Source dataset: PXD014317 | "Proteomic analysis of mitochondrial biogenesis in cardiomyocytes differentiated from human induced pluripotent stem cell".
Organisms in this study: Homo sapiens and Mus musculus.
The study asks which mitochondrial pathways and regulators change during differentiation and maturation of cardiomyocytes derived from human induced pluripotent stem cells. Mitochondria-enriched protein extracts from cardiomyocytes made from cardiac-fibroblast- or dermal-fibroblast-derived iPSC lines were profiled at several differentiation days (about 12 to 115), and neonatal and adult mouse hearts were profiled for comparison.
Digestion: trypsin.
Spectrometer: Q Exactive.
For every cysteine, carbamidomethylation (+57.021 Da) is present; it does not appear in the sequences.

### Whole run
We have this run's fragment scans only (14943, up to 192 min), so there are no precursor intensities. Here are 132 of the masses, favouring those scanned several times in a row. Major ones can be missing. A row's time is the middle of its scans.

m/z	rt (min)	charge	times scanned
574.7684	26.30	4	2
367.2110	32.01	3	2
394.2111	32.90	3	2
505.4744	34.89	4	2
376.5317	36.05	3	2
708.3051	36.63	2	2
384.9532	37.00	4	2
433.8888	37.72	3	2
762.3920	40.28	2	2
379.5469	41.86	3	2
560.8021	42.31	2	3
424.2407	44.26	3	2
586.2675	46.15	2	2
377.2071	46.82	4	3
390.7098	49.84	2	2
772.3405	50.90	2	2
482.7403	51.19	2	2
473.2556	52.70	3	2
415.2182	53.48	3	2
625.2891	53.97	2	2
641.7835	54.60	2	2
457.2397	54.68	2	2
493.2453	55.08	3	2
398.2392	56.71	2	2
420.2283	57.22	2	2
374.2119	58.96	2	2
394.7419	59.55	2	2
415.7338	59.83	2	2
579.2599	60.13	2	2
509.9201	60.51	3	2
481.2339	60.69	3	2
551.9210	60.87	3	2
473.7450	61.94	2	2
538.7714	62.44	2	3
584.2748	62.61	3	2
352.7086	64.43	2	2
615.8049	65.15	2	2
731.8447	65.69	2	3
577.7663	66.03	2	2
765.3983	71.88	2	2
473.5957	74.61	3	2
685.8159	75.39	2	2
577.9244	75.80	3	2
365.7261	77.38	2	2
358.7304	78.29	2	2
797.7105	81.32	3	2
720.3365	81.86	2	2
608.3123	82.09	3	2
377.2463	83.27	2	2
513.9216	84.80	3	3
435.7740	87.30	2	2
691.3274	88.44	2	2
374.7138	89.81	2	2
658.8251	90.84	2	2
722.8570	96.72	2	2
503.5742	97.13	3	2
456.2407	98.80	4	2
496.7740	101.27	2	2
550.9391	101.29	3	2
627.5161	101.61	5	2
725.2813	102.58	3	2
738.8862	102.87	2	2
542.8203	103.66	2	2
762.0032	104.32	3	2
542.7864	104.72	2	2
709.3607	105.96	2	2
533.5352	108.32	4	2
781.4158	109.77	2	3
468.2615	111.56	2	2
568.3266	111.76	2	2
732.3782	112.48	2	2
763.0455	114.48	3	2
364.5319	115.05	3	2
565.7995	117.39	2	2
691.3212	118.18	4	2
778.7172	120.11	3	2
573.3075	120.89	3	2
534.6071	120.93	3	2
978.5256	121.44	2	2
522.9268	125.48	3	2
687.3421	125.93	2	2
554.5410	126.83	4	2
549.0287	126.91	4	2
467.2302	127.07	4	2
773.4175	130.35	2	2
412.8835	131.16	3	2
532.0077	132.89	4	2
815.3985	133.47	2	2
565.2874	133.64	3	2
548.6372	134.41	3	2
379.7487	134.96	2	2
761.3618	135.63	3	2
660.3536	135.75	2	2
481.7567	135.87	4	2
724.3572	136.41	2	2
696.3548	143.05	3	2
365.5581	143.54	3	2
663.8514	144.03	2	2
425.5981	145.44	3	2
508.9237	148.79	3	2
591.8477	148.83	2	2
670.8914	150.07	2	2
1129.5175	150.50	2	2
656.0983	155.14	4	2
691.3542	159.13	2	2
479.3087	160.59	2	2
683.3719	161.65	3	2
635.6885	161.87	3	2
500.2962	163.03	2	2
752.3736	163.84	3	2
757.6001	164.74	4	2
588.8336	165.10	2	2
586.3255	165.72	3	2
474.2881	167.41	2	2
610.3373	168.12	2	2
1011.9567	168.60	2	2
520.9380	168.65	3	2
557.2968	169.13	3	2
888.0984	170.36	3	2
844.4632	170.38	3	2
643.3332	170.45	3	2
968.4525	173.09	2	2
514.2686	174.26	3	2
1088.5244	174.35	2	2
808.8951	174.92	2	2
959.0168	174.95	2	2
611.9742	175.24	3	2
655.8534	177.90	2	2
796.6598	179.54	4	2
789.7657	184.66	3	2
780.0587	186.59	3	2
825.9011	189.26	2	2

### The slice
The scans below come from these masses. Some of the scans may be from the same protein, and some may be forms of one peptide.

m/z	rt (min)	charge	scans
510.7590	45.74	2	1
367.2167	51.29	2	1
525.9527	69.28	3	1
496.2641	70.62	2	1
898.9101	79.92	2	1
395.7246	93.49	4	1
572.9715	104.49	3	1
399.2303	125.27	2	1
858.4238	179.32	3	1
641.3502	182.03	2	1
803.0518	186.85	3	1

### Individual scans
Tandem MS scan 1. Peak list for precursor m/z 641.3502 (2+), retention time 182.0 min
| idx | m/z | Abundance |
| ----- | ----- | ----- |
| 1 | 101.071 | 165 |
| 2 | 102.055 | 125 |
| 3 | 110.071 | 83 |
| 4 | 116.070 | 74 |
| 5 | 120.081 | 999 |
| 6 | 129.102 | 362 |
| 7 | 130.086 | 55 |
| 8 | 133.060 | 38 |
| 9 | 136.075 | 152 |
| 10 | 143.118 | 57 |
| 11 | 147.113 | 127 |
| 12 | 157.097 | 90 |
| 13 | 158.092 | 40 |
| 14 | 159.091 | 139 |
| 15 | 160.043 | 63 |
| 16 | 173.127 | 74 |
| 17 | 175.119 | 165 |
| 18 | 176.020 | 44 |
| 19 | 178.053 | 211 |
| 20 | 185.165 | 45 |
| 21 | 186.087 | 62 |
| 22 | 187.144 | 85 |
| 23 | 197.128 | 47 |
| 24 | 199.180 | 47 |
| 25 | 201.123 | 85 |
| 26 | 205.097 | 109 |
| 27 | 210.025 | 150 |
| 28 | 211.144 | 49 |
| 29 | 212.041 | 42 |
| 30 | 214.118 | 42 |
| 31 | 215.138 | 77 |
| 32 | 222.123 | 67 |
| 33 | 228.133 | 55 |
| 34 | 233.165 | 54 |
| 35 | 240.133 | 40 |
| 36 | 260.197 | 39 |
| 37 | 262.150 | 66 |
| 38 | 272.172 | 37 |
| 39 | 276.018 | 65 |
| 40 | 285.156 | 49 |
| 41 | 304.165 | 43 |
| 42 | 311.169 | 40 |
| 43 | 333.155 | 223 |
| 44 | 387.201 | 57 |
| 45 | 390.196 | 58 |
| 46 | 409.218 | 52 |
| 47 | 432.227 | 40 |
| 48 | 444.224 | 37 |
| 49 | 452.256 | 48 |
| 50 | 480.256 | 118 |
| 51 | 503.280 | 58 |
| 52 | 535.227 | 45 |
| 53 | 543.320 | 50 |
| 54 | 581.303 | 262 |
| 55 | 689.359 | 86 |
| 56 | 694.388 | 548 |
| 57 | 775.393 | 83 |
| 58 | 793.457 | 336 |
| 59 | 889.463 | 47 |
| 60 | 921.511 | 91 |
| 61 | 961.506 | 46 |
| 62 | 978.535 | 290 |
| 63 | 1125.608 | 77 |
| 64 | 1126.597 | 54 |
Top hit: GVFGQVLTAFSR
ID confidence: 0.99
Close rivals: none in contention
Identified fragments: Q immonium (101.071), F immonium (120.081), a2 (129.102), b2 (157.097), y1-NH3 (158.092), y1 (175.119), GQ internal (186.087), LT-CO internal (187.144), LT-H2O internal (197.128), FG internal (205.097), LT internal (215.138), QV internal (228.133), y2 (262.150), GQV internal (285.156), b3 (304.165), FGQ internal (333.155), y3 (409.218), y8-H2O^2 (452.256), y4 (480.256), y5 (581.303), y6 (694.388), y7 (793.457), y8 (921.511), y9-NH3 (961.506), y9 (978.535), y10 (1125.608)

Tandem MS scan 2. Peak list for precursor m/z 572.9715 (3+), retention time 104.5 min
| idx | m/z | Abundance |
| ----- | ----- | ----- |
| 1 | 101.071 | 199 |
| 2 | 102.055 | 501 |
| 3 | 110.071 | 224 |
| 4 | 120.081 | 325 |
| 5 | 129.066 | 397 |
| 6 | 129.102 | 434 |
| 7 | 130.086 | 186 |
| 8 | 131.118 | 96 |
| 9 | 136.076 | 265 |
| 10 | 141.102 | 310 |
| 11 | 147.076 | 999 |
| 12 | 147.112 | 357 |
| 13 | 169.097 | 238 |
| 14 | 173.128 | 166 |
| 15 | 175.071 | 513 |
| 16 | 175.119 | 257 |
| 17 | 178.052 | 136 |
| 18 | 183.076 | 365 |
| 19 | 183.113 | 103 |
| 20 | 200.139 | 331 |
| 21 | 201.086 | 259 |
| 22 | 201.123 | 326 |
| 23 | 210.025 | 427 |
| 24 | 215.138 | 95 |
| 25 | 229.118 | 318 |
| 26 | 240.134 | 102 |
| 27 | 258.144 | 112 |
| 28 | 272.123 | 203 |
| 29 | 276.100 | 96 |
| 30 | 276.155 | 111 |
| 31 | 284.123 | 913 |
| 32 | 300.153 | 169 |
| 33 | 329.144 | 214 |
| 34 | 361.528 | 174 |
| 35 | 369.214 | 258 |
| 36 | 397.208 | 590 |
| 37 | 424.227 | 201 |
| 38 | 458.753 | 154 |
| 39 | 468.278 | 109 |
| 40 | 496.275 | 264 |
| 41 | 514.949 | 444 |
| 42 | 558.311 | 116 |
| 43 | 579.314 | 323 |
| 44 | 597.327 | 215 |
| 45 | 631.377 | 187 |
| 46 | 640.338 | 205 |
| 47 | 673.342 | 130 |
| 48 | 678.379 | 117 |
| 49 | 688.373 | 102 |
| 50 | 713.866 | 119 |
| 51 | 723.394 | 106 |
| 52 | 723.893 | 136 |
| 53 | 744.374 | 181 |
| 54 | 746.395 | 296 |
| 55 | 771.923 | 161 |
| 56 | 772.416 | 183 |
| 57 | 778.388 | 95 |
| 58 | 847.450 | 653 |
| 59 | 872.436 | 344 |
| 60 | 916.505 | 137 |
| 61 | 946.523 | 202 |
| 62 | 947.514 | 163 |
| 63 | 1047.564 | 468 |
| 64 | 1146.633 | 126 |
Top hit: SSPADLVTVTDQKVEK
ID confidence: 0.99
Close rivals: none in contention
Identified fragments: Q immonium (101.071), E immonium (102.055), y1-H2O (129.102), y1-NH3 (130.086), a2 (147.076), y1 (147.112), b2 (175.071), y2-H2O (258.144), b3 (272.123), y2 (276.155), PAD internal (284.123), ADL internal (300.153), PADL internal (397.208), y7^2 (424.227), PADLV internal (496.275), y14^3 (514.949), PADLVT internal (597.327), y5 (631.377), y13^2 (723.394), y13^2 M+1 (723.893), y6 (746.395), y14^2 (771.923), y7 (847.450), y8 (946.523), y9 (1047.564), y10 (1146.633)

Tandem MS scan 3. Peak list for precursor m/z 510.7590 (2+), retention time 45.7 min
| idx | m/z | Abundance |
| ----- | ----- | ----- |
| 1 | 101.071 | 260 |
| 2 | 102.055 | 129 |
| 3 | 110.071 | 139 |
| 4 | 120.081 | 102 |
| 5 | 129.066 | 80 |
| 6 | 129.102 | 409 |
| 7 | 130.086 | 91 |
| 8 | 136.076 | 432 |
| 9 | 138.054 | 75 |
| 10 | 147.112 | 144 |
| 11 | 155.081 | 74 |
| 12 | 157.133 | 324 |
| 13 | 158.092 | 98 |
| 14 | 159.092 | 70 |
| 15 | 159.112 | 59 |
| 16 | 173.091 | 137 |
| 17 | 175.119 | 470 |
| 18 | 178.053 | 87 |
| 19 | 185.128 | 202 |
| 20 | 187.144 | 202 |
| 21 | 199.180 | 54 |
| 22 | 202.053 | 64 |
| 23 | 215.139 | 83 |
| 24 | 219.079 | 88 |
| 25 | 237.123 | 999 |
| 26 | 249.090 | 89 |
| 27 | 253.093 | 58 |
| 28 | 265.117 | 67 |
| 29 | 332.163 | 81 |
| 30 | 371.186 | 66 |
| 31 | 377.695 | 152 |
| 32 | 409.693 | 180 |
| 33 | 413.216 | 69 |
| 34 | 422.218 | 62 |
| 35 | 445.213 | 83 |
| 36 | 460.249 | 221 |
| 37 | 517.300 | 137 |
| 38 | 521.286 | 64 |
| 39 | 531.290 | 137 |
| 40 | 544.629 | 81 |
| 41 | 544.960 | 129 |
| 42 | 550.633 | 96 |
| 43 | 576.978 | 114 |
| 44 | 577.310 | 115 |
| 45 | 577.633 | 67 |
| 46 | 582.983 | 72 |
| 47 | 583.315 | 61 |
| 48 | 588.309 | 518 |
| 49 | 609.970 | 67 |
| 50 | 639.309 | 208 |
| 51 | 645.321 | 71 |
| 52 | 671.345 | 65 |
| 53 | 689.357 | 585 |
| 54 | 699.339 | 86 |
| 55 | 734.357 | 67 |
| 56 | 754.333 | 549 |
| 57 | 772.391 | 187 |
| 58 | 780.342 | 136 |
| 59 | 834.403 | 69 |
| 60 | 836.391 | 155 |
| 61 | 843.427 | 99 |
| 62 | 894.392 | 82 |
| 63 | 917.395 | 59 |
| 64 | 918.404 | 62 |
Top hit: LAM(+15.99)TGAGIDR
ID confidence: 0.99
Close rivals: none in contention
Identified fragments: a2 (157.133), y1-NH3 (158.092), y1 (175.119), b2 (185.128), b3 (332.163), y8-H2O^2 (409.693), y9-H2O^2 (445.213), y4 (460.249), y5 (531.290), y6 (588.309), y7-H2O (671.345), y7 (689.357), y8-CH4SO (772.391), y8 (836.391), y9-CH4SO (843.427)

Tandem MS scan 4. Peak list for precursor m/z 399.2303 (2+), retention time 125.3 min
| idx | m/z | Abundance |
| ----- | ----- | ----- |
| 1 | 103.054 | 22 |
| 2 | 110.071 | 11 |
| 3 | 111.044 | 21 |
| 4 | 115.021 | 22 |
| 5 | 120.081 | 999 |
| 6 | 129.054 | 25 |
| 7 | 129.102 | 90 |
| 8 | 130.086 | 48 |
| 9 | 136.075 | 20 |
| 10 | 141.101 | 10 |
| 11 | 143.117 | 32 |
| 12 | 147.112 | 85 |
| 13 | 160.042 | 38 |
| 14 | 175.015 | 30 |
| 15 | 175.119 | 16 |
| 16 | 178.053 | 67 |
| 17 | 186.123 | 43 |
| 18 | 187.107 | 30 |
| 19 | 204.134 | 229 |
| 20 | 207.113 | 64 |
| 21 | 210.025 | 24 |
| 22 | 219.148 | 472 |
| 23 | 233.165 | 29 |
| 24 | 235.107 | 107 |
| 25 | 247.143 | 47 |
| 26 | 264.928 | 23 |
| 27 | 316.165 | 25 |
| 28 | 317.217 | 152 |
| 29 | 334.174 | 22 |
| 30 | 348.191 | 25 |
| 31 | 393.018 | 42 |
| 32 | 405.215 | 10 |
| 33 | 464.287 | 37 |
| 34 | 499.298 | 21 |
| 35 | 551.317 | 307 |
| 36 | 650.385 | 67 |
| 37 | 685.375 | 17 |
Top hit: FVSFLGK
ID confidence: 0.99
Close rivals: none in contention
Identified fragments: F immonium (120.081), y1-H2O (129.102), y1-NH3 (130.086), y1 (147.112), y2-H2O (186.123), y2-NH3 (187.107), y2 (204.134), SF-CO internal (207.113), a2 (219.148), SF internal (235.107), b2 (247.143), b3-H2O (316.165), y3 (317.217), b3 (334.174), SFL internal (348.191), SFLG internal (405.215), y4 (464.287), y5 (551.317), y6 (650.385)

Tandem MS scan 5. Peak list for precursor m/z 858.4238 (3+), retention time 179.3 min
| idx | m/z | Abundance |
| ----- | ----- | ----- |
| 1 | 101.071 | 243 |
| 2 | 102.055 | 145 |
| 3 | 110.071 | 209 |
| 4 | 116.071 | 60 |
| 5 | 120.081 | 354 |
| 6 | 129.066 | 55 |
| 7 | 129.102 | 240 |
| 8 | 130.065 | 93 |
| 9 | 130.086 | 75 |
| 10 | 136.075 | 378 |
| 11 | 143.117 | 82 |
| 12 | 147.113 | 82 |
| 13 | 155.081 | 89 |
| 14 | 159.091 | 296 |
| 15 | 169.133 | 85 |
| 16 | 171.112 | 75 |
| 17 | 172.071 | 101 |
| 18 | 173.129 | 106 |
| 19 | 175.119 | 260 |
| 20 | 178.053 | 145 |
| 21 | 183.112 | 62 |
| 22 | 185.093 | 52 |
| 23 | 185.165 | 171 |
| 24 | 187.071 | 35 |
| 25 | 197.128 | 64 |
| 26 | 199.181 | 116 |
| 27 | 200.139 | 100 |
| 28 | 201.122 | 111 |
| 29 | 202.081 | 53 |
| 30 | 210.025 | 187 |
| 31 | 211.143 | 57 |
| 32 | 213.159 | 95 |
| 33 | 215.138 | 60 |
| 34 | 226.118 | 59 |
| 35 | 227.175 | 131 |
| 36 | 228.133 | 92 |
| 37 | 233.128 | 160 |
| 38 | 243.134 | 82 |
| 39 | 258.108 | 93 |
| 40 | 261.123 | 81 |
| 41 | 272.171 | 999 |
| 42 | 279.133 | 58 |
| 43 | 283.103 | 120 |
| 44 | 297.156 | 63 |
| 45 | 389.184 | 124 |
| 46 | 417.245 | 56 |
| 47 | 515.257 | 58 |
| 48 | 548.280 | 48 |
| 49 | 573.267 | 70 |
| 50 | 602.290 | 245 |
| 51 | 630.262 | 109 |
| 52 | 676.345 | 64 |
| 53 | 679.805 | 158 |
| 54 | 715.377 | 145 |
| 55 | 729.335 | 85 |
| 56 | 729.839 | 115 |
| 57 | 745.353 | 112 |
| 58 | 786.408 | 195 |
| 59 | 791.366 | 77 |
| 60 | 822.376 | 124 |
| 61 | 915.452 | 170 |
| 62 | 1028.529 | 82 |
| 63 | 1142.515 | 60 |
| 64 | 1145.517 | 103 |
Top hit: LLSTLAEESSEQQELEALSQDPR
ID confidence: 0.90
Close rivals: none in contention
Identified fragments: Q immonium (101.071), E immonium (102.055), y1 (175.119), a2 (199.181), b2 (227.175), y2 (272.171), y4 (515.257), y5 (602.290), y6 (715.377), y7 (786.408), y8 (915.452), y9 (1028.529)

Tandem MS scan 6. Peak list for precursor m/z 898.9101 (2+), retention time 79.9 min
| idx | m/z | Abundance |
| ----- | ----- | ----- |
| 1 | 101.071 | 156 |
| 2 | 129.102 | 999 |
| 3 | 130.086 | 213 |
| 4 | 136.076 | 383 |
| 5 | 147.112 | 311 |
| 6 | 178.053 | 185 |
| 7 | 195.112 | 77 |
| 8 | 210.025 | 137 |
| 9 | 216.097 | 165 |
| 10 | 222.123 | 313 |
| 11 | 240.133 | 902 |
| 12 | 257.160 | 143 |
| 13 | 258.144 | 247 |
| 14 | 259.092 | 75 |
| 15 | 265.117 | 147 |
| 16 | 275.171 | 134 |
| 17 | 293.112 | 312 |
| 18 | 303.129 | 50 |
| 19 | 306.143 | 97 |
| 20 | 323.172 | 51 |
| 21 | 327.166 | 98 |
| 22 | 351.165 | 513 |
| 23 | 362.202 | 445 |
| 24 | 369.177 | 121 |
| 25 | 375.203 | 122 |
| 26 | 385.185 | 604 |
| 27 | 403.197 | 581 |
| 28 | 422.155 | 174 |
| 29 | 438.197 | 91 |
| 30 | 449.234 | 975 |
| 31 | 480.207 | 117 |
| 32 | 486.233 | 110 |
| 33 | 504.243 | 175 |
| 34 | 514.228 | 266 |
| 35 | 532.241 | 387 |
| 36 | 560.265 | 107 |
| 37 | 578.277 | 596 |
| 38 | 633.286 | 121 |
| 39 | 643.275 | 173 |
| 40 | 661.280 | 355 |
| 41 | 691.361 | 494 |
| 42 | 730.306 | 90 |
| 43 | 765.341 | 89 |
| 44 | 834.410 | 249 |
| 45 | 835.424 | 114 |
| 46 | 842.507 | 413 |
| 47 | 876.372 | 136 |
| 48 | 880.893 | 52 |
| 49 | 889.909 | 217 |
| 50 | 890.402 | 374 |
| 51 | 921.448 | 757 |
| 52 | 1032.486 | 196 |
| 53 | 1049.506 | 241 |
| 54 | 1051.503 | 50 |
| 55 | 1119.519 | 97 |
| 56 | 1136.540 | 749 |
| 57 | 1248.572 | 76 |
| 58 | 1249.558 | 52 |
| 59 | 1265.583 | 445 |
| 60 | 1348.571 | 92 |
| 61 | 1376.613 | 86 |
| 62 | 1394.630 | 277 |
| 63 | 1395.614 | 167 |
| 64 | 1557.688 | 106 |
Top hit: TEEATEGMEEAVSSKAK
ID confidence: 0.55
Close rivals: EKRFGESDTENQNNK isolated at M+1 (0.15); anything else (0.30)
The evidence is split between these peptides.
Identified fragments for the leading candidate: y1-H2O (129.102), y1-NH3 (130.086), y1 (147.112), y11-NH3^2 (560.265), b6 (661.280), p-H2O^2 (889.909), p-NH3^2 (890.402), y11-NH3 (1119.519), y11 (1136.540), y12-NH3 (1248.572), y12 (1265.583)

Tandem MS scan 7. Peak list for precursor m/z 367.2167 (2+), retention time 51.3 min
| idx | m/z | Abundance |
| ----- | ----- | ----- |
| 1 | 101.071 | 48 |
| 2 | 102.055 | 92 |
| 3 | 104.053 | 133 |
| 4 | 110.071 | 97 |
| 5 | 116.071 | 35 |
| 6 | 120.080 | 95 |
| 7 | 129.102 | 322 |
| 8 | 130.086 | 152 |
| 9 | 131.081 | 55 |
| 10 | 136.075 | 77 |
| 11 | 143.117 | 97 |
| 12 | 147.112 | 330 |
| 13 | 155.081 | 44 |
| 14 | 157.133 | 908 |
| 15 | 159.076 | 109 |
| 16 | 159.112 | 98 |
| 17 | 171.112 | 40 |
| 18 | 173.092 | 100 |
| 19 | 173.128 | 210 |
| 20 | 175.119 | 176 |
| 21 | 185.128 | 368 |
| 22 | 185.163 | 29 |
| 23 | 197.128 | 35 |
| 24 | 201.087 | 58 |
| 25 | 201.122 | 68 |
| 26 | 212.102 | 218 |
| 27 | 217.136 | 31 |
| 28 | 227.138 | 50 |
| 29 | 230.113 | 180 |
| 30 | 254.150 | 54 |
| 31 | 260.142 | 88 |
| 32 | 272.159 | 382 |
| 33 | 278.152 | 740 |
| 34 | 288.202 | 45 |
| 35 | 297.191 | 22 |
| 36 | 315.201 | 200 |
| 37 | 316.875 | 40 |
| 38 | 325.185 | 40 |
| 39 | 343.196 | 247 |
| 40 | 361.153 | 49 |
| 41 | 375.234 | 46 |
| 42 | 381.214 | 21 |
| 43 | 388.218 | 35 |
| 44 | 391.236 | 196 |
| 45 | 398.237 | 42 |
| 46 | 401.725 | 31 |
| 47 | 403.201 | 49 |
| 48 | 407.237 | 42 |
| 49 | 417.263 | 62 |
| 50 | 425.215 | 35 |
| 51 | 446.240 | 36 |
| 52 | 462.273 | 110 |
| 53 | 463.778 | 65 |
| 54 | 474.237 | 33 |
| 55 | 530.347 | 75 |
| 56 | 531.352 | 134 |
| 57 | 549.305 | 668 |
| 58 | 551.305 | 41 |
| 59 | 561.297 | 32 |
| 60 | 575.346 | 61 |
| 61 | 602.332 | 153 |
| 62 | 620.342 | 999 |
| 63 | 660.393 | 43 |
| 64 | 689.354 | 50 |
Top hit: IASAIMK
ID confidence: 0.99
Close rivals: none in contention
Identified fragments: M immonium (104.053), y1-H2O (129.102), y1-NH3 (130.086), AS-CO internal (131.081), y1 (147.112), a2 (157.133), AS internal (159.076), b2 (185.128), ASA-H2O internal (212.102), ASA internal (230.113), b3-H2O (254.150), y2-H2O (260.142), b3 (272.159), y2 (278.152), a4 (315.201), b4-H2O (325.185), b4 (343.196), y3 (391.236), SAIM internal (403.201), y4 (462.273), y5 (549.305), y6-H2O (602.332), y6 (620.342)

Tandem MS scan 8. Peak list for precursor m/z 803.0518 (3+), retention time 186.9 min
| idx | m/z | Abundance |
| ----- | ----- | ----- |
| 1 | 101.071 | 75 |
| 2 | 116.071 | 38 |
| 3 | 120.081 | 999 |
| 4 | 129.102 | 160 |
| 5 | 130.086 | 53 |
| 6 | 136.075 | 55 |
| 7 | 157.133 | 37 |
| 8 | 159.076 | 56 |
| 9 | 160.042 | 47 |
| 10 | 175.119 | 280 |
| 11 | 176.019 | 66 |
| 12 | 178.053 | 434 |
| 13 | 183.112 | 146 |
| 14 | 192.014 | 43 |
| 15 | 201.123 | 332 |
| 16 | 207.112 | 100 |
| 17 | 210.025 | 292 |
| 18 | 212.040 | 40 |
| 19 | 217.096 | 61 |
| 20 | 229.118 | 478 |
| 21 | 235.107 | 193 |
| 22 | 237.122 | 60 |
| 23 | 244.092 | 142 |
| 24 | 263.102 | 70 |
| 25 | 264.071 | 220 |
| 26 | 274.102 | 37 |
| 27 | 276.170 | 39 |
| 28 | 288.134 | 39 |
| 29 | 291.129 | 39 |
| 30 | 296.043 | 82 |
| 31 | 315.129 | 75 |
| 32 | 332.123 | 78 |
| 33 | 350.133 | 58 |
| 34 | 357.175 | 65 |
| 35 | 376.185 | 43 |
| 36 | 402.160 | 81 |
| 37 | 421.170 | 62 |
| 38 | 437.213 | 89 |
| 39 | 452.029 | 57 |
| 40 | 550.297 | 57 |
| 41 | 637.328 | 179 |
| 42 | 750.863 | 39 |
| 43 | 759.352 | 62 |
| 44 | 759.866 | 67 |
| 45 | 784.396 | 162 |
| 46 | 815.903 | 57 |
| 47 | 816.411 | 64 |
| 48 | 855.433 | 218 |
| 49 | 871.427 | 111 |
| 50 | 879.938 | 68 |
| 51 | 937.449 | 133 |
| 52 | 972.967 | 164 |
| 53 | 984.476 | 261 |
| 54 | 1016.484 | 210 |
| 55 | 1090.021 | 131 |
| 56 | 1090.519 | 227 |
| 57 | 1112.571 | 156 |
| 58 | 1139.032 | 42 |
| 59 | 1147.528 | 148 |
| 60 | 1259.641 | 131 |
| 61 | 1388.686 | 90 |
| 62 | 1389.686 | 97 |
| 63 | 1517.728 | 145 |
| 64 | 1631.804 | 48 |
Top hit: IDFSADQIEEFKEAFSLFDR
ID confidence: 0.99
Close rivals: none in contention
Identified fragments: Q immonium (101.071), F immonium (120.081), SA internal (159.076), y1 (175.119), a2 (201.123), FS-CO internal (207.112), FS-H2O internal (217.096), b2 (229.118), FS internal (235.107), DQ internal (244.092), DF internal (263.102), SAD internal (274.102), FK internal (276.170), ADQ internal (315.129), DFS-H2O internal (332.123), DFS internal (350.133), DQI internal (357.175), b3 (376.185), SADQ internal (402.160), DFSA internal (421.170), y3 (437.213), y4 (550.297), y5 (637.328), y6 (784.396), y13^2 (815.903), y13^2 M+1 (816.411), y7 (855.433), y14-NH3^2 (871.427), y14^2 (879.938), y15^2 (937.449), y16^2 (972.967), y8 (984.476), y17^2 (1016.484), y18^2 (1090.021), y18^2 M+1 (1090.519), y9 (1112.571), y19^2 (1147.528), y10 (1259.641), y11 (1388.686), y11 M+1 (1389.686), y12 (1517.728)

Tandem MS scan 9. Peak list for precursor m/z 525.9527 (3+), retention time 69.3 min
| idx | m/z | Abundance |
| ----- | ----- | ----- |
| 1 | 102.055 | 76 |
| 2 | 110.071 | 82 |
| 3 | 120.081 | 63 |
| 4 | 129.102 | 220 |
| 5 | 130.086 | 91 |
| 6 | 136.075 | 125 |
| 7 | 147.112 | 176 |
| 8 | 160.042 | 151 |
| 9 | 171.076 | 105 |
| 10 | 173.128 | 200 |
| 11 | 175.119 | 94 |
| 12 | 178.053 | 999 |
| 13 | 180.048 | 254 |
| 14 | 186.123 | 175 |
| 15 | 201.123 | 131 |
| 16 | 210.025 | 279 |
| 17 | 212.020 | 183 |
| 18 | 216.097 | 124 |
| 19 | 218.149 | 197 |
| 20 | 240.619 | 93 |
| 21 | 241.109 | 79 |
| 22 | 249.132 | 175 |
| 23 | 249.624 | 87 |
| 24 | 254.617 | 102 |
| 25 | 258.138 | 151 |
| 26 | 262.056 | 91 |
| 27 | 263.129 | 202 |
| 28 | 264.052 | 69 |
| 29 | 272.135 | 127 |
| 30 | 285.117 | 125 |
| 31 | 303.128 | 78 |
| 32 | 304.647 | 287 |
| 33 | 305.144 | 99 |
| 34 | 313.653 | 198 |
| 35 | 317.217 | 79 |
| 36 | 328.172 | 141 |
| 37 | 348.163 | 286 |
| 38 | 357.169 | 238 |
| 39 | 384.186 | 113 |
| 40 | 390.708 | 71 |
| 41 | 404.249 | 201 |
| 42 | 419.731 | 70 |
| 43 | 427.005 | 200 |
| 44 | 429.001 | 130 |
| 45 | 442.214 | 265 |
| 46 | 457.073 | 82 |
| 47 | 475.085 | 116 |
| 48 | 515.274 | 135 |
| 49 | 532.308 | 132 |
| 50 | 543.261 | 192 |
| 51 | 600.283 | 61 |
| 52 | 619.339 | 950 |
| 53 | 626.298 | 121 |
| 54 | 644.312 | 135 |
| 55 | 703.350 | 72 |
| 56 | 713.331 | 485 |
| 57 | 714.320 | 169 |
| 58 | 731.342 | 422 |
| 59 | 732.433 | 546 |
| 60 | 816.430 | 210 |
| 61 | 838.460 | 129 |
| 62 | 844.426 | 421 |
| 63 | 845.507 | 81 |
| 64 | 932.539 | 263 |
Top hit: RGNNTTSLLSQSVAK
ID confidence: 0.99
Close rivals: none in contention
Identified fragments: y1-H2O (129.102), y1-NH3 (130.086), y1 (147.112), y2-NH3 (201.123), NT internal (216.097), y2 (218.149), b5-H2O^2 (263.129), b5^2 (272.135), SQS-H2O internal (285.117), SQS internal (303.128), b6-H2O^2 (313.653), y3 (317.217), b3 (328.172), b7-H2O^2 (357.169), y4 (404.249), b4 (442.214), y5 (532.308), b5 (543.261), y6 (619.339), b6-H2O (626.298), b6 (644.312), a7 (703.350), b7-H2O (713.331), b7-NH3 (714.320), b7 (731.342), a8 (816.430), b8 (844.426), y8 (845.507), y9 (932.539)

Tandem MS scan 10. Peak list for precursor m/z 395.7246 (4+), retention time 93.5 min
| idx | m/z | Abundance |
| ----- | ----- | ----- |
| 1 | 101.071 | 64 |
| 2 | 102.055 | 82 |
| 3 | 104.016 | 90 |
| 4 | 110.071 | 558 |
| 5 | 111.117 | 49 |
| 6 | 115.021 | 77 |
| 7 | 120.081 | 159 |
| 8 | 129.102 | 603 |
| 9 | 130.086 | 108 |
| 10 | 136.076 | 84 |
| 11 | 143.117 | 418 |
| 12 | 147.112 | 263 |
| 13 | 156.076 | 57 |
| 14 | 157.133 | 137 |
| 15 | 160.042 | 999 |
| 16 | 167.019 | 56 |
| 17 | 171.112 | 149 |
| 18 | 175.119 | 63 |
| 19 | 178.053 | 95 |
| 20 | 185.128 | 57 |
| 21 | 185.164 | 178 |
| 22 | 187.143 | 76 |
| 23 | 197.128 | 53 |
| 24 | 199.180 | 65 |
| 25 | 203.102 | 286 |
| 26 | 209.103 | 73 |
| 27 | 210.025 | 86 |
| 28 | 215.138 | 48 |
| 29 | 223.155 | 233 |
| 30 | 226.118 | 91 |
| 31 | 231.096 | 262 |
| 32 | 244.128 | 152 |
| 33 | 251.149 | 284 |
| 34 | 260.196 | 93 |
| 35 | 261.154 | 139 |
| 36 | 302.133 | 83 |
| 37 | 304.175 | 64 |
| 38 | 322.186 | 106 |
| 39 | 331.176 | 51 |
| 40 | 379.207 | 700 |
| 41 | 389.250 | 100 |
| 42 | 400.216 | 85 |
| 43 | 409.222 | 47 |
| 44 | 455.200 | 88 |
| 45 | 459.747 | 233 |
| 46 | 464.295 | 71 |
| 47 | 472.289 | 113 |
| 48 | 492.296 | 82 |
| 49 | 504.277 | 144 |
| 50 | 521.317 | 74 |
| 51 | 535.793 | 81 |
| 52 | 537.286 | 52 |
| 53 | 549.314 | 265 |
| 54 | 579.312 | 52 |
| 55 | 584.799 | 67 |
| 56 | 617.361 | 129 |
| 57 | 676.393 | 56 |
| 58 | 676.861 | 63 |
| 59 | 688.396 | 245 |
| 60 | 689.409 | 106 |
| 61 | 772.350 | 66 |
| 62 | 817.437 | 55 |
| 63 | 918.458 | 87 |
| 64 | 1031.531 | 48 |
Top hit: HLAGLGLTEAIDKNK
ID confidence: 0.99
Close rivals: none in contention
Identified fragments: E immonium (102.055), H immonium (110.071), y1-H2O (129.102), y1-NH3 (130.086), GL-CO internal (143.117), y1 (147.112), LA-CO internal (157.133), GL internal (171.112), LA internal (185.128), LT-CO internal (187.143), LT-H2O internal (197.128), TE-CO internal (203.102), LT internal (215.138), a2 (223.155), TE internal (231.096), y2-NH3 (244.128), b2 (251.149), y2 (261.154), TEA internal (302.133), b3-H2O (304.175), b3 (322.186), b4 (379.207), y3 (389.250), y7-H2O^2 (400.216), y7^2 (409.222), y8^2 (459.747), a5 (464.295), b5 (492.296), y4 (504.277), a6 (521.317), y10-H2O^2 (535.793), b6 (549.314), y5 (617.361), y6 (688.396), y7 (817.437)

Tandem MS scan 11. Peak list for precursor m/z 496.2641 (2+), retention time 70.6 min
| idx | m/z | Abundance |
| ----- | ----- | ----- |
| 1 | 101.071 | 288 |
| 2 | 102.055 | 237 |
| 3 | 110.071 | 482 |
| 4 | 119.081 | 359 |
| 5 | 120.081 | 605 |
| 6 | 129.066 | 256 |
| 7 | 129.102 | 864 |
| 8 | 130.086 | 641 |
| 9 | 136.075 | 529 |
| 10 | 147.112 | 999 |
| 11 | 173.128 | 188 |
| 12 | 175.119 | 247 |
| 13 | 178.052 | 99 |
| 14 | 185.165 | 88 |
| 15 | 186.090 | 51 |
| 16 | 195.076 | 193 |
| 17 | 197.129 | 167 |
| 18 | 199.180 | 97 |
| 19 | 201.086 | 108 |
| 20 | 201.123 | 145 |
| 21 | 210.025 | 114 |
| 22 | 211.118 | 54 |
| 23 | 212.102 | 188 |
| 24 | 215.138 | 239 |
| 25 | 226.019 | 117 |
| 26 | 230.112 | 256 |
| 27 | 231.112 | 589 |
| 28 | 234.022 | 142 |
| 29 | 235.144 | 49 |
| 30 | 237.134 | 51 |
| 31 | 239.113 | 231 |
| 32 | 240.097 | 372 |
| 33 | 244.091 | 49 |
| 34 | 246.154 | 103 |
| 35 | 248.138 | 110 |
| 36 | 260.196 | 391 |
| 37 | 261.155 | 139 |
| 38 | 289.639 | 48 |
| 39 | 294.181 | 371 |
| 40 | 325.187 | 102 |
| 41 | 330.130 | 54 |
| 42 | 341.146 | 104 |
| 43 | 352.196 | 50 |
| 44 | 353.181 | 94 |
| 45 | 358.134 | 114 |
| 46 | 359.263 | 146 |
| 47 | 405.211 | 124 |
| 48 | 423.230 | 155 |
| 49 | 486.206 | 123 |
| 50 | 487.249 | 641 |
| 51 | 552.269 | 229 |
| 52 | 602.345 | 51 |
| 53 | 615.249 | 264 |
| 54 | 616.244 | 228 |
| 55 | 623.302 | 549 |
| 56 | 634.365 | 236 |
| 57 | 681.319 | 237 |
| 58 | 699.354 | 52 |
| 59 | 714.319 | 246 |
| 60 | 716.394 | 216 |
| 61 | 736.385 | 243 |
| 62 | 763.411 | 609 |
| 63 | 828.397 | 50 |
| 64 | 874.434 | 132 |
Top hit: QFNNEVLK
ID confidence: 0.99
Close rivals: none in contention
Identified fragments: a1 (101.071), E immonium (102.055), F immonium (120.081), y1-H2O (129.102), y1-NH3 (130.086), y1 (147.112), a2 (248.138), y2 (260.196), NNE internal (358.134), y3 (359.263), y7-H2O^2 (423.230), b4-H2O (486.206), y5 (602.345), b5-H2O (615.249), b5-NH3 (616.244), y6-NH3 (699.354), b6-H2O (714.319), y6 (716.394), b7-NH3 (828.397)

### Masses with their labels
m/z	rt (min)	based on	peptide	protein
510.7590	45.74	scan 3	LAM(+15.99)TGAGIDR	Cpt1b (or a close relative)
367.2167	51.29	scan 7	IASAIMK	Fh
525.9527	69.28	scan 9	RGNNTTSLLSQSVAK	Uqcrc2
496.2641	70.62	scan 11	QFNNEVLK	Glipr2
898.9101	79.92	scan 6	TEEATEGMEEAVSSKAK (uncertain)	Ddx21, if the peptide is right
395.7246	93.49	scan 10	HLAGLGLTEAIDKNK	SERPINH1
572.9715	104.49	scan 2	SSPADLVTVTDQKVEK	Impa1
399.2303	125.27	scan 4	FVSFLGK	Kpna2
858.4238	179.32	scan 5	LLSTLAEESSEQQELEALSQDPR	Nos3
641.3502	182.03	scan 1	GVFGQVLTAFSR	Nos3
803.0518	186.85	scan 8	IDFSADQIEEFKEAFSLFDR	Myl4

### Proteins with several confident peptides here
- Scans 1 and 5: 2 peptides of Nitric oxide synthase 3 (Nos3, P70313). These scans cover residues 875-897 and 1067-1078 of its 1202 residues.